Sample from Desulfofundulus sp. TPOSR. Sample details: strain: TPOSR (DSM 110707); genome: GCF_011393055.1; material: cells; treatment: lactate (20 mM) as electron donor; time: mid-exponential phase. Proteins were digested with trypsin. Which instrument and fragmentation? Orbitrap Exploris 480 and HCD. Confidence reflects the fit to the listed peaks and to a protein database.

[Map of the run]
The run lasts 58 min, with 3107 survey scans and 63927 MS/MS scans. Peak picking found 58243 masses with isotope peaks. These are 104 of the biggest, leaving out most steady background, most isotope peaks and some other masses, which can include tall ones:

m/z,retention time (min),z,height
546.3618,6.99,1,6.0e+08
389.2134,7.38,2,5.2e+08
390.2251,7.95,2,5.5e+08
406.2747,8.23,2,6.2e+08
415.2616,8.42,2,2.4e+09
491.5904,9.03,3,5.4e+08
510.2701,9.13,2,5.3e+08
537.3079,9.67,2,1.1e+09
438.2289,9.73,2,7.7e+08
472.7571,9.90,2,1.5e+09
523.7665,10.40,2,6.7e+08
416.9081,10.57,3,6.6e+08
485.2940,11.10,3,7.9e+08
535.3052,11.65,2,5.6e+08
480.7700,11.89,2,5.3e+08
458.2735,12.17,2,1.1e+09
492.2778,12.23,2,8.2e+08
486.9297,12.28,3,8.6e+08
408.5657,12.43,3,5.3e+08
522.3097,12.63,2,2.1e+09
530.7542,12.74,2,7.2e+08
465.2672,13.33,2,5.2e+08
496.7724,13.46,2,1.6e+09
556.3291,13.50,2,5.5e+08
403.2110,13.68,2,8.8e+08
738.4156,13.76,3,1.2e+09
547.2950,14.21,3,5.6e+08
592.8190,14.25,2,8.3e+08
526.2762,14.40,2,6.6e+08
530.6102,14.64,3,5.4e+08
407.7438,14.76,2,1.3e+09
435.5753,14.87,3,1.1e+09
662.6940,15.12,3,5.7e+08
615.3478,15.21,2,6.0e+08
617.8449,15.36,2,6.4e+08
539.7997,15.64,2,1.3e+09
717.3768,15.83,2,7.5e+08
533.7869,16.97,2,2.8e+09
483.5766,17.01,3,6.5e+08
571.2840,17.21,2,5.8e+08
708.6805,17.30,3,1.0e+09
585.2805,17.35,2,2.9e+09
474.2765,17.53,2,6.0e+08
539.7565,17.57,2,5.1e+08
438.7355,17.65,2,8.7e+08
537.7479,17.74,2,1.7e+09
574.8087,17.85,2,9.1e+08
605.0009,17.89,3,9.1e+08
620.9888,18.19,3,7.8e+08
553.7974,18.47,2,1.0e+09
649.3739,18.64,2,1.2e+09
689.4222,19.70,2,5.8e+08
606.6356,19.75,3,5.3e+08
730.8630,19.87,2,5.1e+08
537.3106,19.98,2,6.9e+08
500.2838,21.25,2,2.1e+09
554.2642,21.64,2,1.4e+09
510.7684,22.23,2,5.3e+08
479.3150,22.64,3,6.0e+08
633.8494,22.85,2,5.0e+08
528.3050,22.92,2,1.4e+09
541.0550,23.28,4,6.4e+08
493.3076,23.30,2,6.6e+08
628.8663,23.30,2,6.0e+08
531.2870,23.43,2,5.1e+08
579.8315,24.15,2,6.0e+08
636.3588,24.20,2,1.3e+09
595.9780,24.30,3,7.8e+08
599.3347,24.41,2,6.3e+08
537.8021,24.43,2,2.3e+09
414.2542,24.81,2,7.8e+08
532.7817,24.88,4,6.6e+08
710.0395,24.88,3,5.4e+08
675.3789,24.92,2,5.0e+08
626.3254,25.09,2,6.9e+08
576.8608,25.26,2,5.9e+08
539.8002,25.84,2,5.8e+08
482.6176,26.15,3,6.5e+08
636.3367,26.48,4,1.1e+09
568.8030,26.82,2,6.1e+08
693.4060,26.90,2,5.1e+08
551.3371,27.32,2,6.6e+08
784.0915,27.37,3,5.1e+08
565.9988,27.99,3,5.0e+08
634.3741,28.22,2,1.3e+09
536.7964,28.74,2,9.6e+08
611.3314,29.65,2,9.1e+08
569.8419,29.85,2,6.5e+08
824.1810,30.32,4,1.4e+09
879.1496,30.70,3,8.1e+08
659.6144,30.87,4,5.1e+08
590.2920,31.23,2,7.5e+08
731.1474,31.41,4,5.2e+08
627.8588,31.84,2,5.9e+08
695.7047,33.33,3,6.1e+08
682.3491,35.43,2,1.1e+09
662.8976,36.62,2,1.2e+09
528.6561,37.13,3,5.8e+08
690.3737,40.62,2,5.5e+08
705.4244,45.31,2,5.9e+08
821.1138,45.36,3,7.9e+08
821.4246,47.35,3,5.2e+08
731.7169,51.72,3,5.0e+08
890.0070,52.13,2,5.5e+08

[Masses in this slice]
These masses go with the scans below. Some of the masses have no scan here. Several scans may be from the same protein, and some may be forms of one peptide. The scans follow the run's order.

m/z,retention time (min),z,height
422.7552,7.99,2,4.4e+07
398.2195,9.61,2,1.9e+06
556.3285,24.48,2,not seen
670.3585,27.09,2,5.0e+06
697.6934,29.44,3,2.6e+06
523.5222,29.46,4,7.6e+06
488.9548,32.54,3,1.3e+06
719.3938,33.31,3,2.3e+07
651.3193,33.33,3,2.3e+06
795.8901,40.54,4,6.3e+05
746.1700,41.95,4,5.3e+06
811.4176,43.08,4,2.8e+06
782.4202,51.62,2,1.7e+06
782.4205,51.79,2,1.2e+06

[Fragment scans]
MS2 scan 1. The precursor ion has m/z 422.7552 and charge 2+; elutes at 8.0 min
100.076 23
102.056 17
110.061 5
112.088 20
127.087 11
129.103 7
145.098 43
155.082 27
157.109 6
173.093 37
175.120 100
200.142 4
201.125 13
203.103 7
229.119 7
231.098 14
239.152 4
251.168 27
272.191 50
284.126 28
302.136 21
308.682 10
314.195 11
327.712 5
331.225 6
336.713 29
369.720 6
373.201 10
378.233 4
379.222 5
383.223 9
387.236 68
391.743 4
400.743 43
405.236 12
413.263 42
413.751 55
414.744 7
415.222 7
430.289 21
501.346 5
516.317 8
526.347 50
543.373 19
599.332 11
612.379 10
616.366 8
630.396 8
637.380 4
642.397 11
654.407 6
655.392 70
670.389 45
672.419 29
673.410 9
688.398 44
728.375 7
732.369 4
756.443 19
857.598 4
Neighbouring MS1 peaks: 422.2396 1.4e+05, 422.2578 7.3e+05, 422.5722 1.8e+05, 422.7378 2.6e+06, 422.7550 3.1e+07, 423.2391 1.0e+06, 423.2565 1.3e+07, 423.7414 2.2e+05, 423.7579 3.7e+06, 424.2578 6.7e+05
Match: ATEIVRR
Estimated confidence: near certain
Lower-ranked matches: none close
From: ATP-dependent zinc metalloprotease FtsH (ftsH, A0A1M6DXY9, Desulfofundulus thermosubterraneus)
Fragment ions:
175.120 → y1
331.225 → y2
430.289 → y3
543.373 → y4
272.191 → y4(2+)
672.419 → y5
336.713 → y5(2+)
387.236 → y6(2+)
173.093 → b2
302.136 → b3
415.222 → b4
670.389 → b6
157.109 → y1-18
314.195 → y2-17
413.263 → y3-17
526.347 → y4-17
654.407 → y5-18
655.392 → y5-17
327.712 → y5-18(2+)
756.443 → y6-17
378.233 → y6-18(2+)
155.082 → b2-18
284.126 → b3-18
145.098 → a2
642.397 → a6
413.751 → p-18(2+)
203.103 → internal TE-28
231.098 → internal TE
102.056 → immonium E
112.088 → immonium R-17

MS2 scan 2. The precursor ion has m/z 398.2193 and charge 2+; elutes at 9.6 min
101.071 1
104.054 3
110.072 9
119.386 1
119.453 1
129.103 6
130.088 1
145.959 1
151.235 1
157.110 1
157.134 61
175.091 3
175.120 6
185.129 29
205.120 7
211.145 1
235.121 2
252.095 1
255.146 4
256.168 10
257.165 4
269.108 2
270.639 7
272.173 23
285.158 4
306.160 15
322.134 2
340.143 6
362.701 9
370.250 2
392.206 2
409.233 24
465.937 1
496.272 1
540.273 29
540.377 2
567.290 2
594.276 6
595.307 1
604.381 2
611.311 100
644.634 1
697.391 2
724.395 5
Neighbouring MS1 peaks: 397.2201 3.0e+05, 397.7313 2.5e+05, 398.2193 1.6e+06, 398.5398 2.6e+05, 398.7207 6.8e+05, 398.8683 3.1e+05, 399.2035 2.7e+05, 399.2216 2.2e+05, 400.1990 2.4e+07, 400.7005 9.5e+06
Match: ALAMHPR
Estimated confidence: near certain
Lower-ranked matches: none close
From: Amino acid ABC transporter ATP-binding protein, PAAT family (TC 3.A.1.3.-) (SAMN02745219_03355, A0A1M6M7Z5, Desulfofundulus thermosubterraneus)
Fragment ions:
175.120 → y1
272.173 → y2
409.233 → y3
540.273 → y4
270.639 → y4(2+)
611.311 → y5
306.160 → y5(2+)
724.395 → y6
362.701 → y6(2+)
185.129 → b2
256.168 → b3
157.110 → y1-18
255.146 → y2-17
392.206 → y3-17
157.134 → a2
235.121 → internal HP
269.108 → internal MH
340.143 → internal AMH
104.054 → immonium M
110.072 → immonium H

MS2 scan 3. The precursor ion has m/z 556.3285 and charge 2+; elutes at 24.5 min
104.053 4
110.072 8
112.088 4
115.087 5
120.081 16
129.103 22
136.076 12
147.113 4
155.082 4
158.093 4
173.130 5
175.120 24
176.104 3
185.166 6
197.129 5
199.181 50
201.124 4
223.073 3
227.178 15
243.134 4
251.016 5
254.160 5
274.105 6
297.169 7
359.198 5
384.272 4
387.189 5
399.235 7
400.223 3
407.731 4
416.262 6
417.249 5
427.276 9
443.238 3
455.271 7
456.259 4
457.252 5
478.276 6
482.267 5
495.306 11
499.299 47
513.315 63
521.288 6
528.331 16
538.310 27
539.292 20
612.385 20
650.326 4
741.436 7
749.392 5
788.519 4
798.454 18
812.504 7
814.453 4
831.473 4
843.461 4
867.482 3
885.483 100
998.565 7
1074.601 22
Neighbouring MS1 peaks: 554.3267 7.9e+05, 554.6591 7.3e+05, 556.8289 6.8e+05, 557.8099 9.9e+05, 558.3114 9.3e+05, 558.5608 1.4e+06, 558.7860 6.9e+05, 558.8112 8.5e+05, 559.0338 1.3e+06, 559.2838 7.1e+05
Match: LLSGELPVAGR
Estimated confidence: near certain
Lower-ranked matches: none close
From: Heme chaperone HemW (SAMN02745219_00087, A0A1M6ABB9, Desulfofundulus thermosubterraneus)
Fragment ions:
175.120 → y1
499.299 → y5
612.385 → y6
741.436 → y7
798.454 → y8
885.483 → y9
443.238 → y9(2+)
998.565 → y10
227.178 → b2
158.093 → y1-17
867.482 → y9-18
482.267 → b5-18
199.181 → a2
173.130 → internal LS-28
197.129 → internal PV
201.124 → internal LS
243.134 → internal EL
274.105 → internal SGE
387.189 → internal LSGE
112.088 → immonium R-17

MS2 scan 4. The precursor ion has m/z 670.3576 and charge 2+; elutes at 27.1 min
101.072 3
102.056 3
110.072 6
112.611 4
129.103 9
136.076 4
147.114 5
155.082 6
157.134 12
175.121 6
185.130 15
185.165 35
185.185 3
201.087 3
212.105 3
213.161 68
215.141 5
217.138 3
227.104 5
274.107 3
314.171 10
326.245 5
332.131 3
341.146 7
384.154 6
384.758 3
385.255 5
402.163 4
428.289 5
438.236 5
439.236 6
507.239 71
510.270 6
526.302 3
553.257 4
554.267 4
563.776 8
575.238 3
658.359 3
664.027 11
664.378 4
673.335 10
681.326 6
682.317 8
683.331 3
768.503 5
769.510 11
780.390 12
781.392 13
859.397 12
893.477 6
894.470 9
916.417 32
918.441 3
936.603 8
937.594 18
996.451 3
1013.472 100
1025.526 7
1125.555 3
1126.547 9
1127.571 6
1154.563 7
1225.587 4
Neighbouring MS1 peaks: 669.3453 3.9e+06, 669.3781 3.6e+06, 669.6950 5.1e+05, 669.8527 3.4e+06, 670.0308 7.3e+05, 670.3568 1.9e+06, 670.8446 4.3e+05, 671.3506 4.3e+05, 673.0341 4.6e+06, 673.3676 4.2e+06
Match: VLLPGGEYAYTR at M+1
Estimated confidence: near certain
Lower-ranked matches: none close
From: Flagellar basal-body rod protein FlgG (SAMN02745219_01563, A0A1M6FV96, Desulfofundulus thermosubterraneus)
Fragment ions:
175.121 → y1
439.236 → y3
510.270 → y4
673.335 → y5
859.397 → y7
916.417 → y8
1013.472 → y9
507.239 → y9(2+)
1126.547 → y10
563.776 → y10(2+)
213.161 → b2
326.245 → b3
996.451 → y9-17
185.165 → a2
155.082 → internal PG
212.105 → internal PGG
341.146 → internal PGGE
102.056 → immonium E
136.076 → immonium Y

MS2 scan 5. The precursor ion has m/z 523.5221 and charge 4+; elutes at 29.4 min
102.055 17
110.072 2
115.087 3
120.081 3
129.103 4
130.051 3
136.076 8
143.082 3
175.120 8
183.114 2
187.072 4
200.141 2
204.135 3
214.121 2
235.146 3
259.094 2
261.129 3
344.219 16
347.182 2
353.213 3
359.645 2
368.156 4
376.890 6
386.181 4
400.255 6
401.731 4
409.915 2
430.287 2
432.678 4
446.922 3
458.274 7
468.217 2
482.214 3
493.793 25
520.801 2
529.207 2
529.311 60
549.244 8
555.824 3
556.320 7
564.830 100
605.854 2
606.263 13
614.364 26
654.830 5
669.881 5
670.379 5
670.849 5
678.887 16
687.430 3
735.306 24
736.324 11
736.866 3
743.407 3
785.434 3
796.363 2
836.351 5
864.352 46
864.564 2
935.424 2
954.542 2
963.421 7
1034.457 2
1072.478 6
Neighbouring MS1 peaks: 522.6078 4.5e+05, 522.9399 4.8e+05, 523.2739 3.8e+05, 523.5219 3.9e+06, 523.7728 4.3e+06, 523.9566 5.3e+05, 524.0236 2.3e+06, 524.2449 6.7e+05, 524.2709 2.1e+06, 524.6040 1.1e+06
Match: DRNYGEEVAAAIDKEVRR
Estimated confidence: near certain
Lower-ranked matches: none close
From: ATP-dependent zinc metalloprotease FtsH (ftsH, A0A1M6DXY9, Desulfofundulus thermosubterraneus)
Fragment ions:
175.120 → y1
430.287 → y3
687.430 → y5
344.219 → y5(2+)
401.731 → y6(2+)
458.274 → y7(2+)
493.793 → y8(2+)
529.311 → y9(2+)
353.213 → y9(3+)
564.830 → y10(2+)
376.890 → y10(3+)
614.364 → y11(2+)
409.915 → y11(3+)
678.887 → y12(2+)
743.407 → y13(2+)
386.181 → b3
549.244 → b4
606.263 → b5
735.306 → b6
368.156 → b6(2+)
864.352 → b7
432.678 → b7(2+)
963.421 → b8
482.214 → b8(2+)
1034.457 → b9
785.434 → y6-17
520.801 → y9-17(2+)
555.824 → y10-18(2+)
556.320 → y10-17(2+)
605.854 → y11-17(2+)
669.881 → y12-18(2+)
670.379 → y12-17(2+)
359.645 → b6-17(2+)
836.351 → a7
935.424 → a8
115.087 → internal AA-28
143.082 → internal AA
187.072 → internal GE
214.121 → internal AAA
259.094 → internal EE
102.055 → immonium E
136.076 → immonium Y

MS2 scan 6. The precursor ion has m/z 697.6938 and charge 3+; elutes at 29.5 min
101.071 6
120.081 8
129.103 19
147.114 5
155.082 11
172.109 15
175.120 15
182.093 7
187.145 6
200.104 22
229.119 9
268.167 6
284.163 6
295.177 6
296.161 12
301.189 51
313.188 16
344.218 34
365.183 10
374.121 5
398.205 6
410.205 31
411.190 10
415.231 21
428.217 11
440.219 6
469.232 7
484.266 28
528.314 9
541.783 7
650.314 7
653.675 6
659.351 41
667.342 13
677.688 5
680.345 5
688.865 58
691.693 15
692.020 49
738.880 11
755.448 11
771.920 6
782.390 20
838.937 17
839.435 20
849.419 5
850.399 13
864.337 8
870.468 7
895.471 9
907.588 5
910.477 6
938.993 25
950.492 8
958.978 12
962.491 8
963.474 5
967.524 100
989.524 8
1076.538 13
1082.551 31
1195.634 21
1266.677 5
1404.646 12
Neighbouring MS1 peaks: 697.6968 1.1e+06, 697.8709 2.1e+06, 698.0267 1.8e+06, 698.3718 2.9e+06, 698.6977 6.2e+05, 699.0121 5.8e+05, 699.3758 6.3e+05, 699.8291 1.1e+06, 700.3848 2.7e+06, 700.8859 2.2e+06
Match: DRNYGEEVAAAIDKEVRR
Estimated confidence: very likely
Lower-ranked matches: none close
From: ATP-dependent zinc metalloprotease FtsH (ftsH, A0A1M6DXY9, Desulfofundulus thermosubterraneus)
Fragment ions:
175.120 → y1
344.218 → y5(2+)
771.920 → y14(2+)
910.477 → y16(2+)
659.351 → y17(3+)
1404.646 → b13
958.978 → b17(2+)
691.693 → p-18(3+)
692.020 → p-17(3+)
Probably co-isolated: QALDPDNLLNPGK, 2+, precursor 697.87. Ions: y1 147.114, b2 200.104, y3 301.189, b3 313.188, y4 415.231, b4 428.217, y5 528.314, y7 755.448, y8 870.468, y9 967.524, y10 1082.551, y11 1195.634, y12 1266.677

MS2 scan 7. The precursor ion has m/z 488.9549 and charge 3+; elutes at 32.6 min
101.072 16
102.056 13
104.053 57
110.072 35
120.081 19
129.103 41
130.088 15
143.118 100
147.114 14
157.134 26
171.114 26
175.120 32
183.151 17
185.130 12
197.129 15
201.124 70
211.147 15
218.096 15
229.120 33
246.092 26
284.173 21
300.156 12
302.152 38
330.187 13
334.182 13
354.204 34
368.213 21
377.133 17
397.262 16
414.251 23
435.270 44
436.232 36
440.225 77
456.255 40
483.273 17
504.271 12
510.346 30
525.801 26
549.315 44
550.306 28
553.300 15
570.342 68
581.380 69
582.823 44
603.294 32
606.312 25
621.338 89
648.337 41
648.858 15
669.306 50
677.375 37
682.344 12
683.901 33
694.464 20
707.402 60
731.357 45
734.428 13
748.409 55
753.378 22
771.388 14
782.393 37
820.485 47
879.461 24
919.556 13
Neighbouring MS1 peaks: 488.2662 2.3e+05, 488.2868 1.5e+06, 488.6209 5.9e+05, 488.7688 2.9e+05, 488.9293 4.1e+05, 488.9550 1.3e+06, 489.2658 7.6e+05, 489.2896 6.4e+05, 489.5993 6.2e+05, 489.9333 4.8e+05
Match: EKAIEEALALLHK
Estimated confidence: near certain
Lower-ranked matches: none close
From: Amino acid ABC transporter ATP-binding protein, PAAT family (TC 3.A.1.3.-) (SAMN02745219_03355, A0A1M6M7Z5, Desulfofundulus thermosubterraneus)
Fragment ions:
147.114 → y1
284.173 → y2
397.262 → y3
510.346 → y4
581.380 → y5
694.464 → y6
771.388 → b7
129.103 → y1-18
130.088 → y1-17
553.300 → b5-18
682.344 → b6-18
753.378 → b7-18
525.801 → b10-18(2+)
582.823 → b11-17(2+)
102.056 → a1
483.273 → p-17(3+)
110.072 → immonium H
Probably co-isolated: DLAQIFNR, 2+, precursor 488.77. Ions: y1 175.120, b2 229.120, b3 300.156, y3 436.232, y4 549.315, y5 677.375, y6 748.409

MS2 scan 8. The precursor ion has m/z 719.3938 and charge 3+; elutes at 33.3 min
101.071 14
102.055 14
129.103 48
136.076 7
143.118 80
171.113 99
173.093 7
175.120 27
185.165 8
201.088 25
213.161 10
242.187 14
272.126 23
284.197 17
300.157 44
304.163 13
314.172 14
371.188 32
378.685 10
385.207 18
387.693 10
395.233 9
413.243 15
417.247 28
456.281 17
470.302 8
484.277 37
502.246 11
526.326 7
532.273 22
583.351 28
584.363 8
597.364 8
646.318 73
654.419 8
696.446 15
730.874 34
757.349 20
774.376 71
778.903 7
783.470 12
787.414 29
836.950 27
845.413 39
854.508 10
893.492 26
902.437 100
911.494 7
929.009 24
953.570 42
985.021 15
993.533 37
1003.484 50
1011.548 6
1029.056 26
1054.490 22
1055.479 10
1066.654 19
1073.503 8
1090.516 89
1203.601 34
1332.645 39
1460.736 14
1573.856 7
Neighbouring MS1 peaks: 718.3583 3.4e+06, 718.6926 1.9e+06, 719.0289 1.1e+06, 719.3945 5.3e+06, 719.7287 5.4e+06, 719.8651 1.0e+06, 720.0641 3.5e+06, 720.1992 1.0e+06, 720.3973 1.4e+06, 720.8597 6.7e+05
Match: VAEALVLKEISTGAQNDLER
Estimated confidence: near certain
Lower-ranked matches: none close
From: ATP-dependent zinc metalloprotease FtsH (ftsH, A0A1M6DXY9, Desulfofundulus thermosubterraneus)
Fragment ions:
175.120 → y1
304.163 → y2
417.247 → y3
532.273 → y4
646.318 → y5
774.376 → y6
387.693 → y6(2+)
845.413 → y7
902.437 → y8
1003.484 → y9
502.246 → y9(2+)
1090.516 → y10
1203.601 → y11
1332.645 → y12
1460.736 → y13
730.874 → y13(2+)
787.414 → y14(2+)
836.950 → y15(2+)
893.492 → y16(2+)
929.009 → y17(2+)
993.533 → y18(2+)
1029.056 → y19(2+)
171.113 → b2
300.157 → b3
484.277 → b5
583.351 → b6
953.570 → b9
1066.654 → b10
757.349 → y6-17
378.685 → y6-18(2+)
778.903 → y14-17(2+)
985.021 → y18-17(2+)
143.118 → a2
456.281 → a5
173.093 → internal AE-28
185.165 → internal LV-28
201.088 → internal AE
213.161 → internal LV
242.187 → internal LK
272.126 → internal AEA
284.197 → internal ALV
314.172 → internal EAL
385.207 → internal AEAL
413.243 → internal EALV
470.302 → internal VLKE
101.071 → immonium Q
102.055 → immonium E

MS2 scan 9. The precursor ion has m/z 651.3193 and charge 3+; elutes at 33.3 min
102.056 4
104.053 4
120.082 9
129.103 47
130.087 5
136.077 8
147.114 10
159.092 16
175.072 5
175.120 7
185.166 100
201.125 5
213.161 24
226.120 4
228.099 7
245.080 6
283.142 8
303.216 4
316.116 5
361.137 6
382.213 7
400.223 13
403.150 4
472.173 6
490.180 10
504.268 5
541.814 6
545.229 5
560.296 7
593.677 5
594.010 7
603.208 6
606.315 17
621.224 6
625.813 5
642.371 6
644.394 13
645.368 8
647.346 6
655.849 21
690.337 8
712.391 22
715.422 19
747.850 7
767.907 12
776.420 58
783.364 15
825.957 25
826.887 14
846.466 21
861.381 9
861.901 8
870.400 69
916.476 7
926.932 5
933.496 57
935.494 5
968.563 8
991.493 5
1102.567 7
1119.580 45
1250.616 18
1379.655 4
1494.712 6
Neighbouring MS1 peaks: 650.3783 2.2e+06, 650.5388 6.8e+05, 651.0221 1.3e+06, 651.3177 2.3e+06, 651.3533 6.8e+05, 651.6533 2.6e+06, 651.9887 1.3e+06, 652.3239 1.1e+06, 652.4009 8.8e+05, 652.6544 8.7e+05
Match: VISSADEMWSMANNLRK
Estimated confidence: near certain
Lower-ranked matches: none close
From: Flagellar basal-body rod protein FlgG (SAMN02745219_01563, A0A1M6FV96, Desulfofundulus thermosubterraneus)
Fragment ions:
147.114 → y1
303.216 → y2
644.394 → y5
715.422 → y6
846.466 → y7
933.496 → y8
1119.580 → y9
560.296 → y9(2+)
1250.616 → y10
625.813 → y10(2+)
1379.655 → y11
690.337 → y11(2+)
747.850 → y12(2+)
783.364 → y13(2+)
826.887 → y14(2+)
870.400 → y15(2+)
926.932 → y16(2+)
213.161 → b2
129.103 → y1-18
130.087 → y1-17
916.476 → y8-17
1102.567 → y9-17
185.166 → a2
175.072 → internal SS
201.125 → internal IS
245.080 → internal DE
316.116 → internal ADE
361.137 → internal SSAD
403.150 → internal SADE
102.056 → immonium E
104.053 → immonium M
159.092 → immonium W

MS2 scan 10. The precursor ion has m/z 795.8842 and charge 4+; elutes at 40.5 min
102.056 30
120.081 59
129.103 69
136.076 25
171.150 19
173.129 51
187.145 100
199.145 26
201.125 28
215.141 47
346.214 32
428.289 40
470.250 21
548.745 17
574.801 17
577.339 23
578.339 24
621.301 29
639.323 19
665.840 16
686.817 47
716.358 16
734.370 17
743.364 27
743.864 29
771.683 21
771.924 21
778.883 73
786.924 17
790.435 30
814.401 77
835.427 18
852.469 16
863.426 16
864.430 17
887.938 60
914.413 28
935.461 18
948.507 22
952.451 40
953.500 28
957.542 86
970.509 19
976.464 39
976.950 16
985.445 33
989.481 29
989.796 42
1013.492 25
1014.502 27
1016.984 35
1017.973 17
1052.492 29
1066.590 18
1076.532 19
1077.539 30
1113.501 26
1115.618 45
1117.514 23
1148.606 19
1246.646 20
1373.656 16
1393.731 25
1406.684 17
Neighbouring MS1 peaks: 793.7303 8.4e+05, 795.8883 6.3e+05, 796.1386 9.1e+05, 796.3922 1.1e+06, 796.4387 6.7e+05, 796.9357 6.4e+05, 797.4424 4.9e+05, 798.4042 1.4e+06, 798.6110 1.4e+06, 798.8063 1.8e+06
Match: no confident match

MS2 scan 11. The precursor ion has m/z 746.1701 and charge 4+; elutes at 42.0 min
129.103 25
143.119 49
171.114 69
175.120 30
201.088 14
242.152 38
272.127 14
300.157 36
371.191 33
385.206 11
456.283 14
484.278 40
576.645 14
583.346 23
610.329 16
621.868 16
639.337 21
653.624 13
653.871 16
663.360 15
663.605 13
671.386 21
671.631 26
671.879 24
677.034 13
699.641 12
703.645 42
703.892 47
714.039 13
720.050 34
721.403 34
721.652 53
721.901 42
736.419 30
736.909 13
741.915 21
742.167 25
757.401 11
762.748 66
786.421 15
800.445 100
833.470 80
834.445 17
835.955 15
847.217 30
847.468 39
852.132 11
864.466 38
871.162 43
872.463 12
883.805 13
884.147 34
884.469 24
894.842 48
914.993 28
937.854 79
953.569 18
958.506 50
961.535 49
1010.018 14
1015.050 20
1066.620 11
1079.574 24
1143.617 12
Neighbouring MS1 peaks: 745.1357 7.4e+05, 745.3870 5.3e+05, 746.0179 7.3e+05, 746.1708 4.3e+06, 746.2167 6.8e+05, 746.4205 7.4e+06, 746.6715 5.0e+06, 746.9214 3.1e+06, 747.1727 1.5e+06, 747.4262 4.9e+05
Relative to scan 8, this peptide measures about 825.49 Da heavier. The peaks in common include scan 8's b2, b3, b5, b6, b9 and y1. Shifted by that mass, divided by the ion's charge: that scan's y6(2+) to 800.445 (y13(2+) here), y9(2+) to 914.993 (y16(2+) here), y13(2+) to 1143.617 (y20(2+) here).
Match: VAEALVLKEISTGAQNDLERATEIVRR
Estimated confidence: near certain
Lower-ranked matches: none close
From: ATP-dependent zinc metalloprotease FtsH (ftsH, A0A1M6DXY9, Desulfofundulus thermosubterraneus)
Fragment ions:
175.120 → y1
621.868 → y10(2+)
800.445 → y13(2+)
835.955 → y14(2+)
864.466 → y15(2+)
576.645 → y15(3+)
914.993 → y16(2+)
610.329 → y16(3+)
958.506 → y17(2+)
639.337 → y17(3+)
1015.050 → y18(2+)
677.034 → y18(3+)
1079.574 → y19(2+)
720.050 → y19(3+)
1143.617 → y20(2+)
762.748 → y20(3+)
833.470 → y22(3+)
871.162 → y23(3+)
894.842 → y24(3+)
671.386 → y24(4+)
937.854 → y25(3+)
703.645 → y25(4+)
961.535 → y26(3+)
721.403 → y26(4+)
171.114 → b2
300.157 → b3
371.191 → b4
484.278 → b5
583.346 → b6
953.569 → b9
143.119 → a2
456.283 → a5
741.915 → p-17(4+)
201.088 → internal AE
272.127 → internal AEA
671.631 → y24(4+) M+1
671.879 → y24(4+) M+2
703.892 → y25(4+) M+1
721.652 → y26(4+) M+1
721.901 → y26(4+) M+2
742.167 → p-17(4+) M+1

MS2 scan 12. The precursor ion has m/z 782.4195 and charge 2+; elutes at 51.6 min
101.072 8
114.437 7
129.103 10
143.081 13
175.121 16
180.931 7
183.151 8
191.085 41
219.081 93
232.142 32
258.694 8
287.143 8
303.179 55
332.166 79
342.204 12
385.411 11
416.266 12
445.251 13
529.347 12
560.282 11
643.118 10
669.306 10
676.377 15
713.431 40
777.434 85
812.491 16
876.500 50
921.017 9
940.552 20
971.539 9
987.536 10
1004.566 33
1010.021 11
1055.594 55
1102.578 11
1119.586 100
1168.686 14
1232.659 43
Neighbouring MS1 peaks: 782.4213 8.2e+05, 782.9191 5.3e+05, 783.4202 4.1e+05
Match: SMLLDQVTM(+15.99)LLAGR
Estimated confidence: near certain
Lower-ranked matches: none close
From: ATP-dependent zinc metalloprotease FtsH (ftsH, A0A1M6DXY9, Desulfofundulus thermosubterraneus)
Fragment ions:
175.121 → y1
232.142 → y2
303.179 → y3
416.266 → y4
529.347 → y5
676.377 → y6
777.434 → y7
876.500 → y8
1004.566 → y9
1119.586 → y10
1232.659 → y11
219.081 → b2
332.166 → b3
445.251 → b4
560.282 → b5
713.431 → y7-64
987.536 → y9-17
1055.594 → y10-64
1102.578 → y10-17
191.085 → a2
342.204 → internal LLD
101.072 → immonium Q

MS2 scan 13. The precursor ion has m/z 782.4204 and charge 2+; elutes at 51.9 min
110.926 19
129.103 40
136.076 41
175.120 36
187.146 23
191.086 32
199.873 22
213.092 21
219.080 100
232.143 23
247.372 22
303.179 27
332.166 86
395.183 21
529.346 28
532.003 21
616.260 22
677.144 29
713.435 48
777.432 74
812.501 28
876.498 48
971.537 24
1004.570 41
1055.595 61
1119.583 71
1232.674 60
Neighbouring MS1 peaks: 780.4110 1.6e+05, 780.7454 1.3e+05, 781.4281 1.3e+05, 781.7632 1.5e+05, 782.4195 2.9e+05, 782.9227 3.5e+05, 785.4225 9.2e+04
Same precursor as scan 12 and at about the same time. Shared peaks include that scan's y2, y3, y5, y7, y8, y9, y10 and y11.
Match: SMLLDQVTM(+15.99)LLAGR
Estimated confidence: near certain
Lower-ranked matches: none close
From: ATP-dependent zinc metalloprotease FtsH (ftsH, A0A1M6DXY9, Desulfofundulus thermosubterraneus)
Fragment ions:
175.120 → y1
232.143 → y2
303.179 → y3
529.346 → y5
777.432 → y7
876.498 → y8
1004.570 → y9
1119.583 → y10
1232.674 → y11
219.080 → b2
332.166 → b3
713.435 → y7-64
812.501 → y8-64
1055.595 → y10-64
191.086 → a2

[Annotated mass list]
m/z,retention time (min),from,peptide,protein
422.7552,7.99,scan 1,ATEIVRR,ftsH
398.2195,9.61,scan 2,ALAMHPR,"Amino acid ABC transporter ATP-binding protein, PAAT family (TC 3.A.1.3.-) (A0A1M6M7Z5)"
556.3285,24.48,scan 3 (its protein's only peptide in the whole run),LLSGELPVAGR,Heme chaperone HemW (A0A1M6ABB9) (rests on one peptide)
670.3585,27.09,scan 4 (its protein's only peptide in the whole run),VLLPGGEYAYTR at M+1,Flagellar basal-body rod protein FlgG (A0A1M6FV96) (rests on one peptide)
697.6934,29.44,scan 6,DRNYGEEVAAAIDKEVRR,ftsH
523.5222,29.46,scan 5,DRNYGEEVAAAIDKEVRR,ftsH
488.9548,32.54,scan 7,EKAIEEALALLHK,"Amino acid ABC transporter ATP-binding protein, PAAT family (TC 3.A.1.3.-) (A0A1M6M7Z5)"
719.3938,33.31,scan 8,VAEALVLKEISTGAQNDLER,ftsH
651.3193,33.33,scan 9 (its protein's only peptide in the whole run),VISSADEMWSMANNLRK,Flagellar basal-body rod protein FlgG (A0A1M6FV96) (rests on one peptide)
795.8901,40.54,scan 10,unlabelled,-
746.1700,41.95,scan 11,VAEALVLKEISTGAQNDLERATEIVRR,ftsH
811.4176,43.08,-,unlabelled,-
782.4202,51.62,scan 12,SMLLDQVTM(+15.99)LLAGR,ftsH
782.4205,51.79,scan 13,SMLLDQVTM(+15.99)LLAGR,ftsH

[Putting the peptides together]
- Scans 1, 5, 6, 8, 11, 12 and 13: 5 peptides of ATP-dependent zinc metalloprotease FtsH (ftsH, A0A1M6DXY9, Desulfofundulus thermosubterraneus). These scans cover residues 467-507 and 539-556 of its 610 residues.
- Scans 2 and 7: 2 peptides of Amino acid ABC transporter ATP-binding protein, PAAT family (TC 3.A.1.3.-) (SAMN02745219_03355, A0A1M6M7Z5, Desulfofundulus thermosubterraneus). These scans cover residues 113-125 and 152-158 of its 261 residues.
- Scans 4 and 9: 2 peptides of Flagellar basal-body rod protein FlgG (SAMN02745219_01563, A0A1M6FV96, Desulfofundulus thermosubterraneus). These scans cover residues 110-121 and 250-266 of its 266 residues.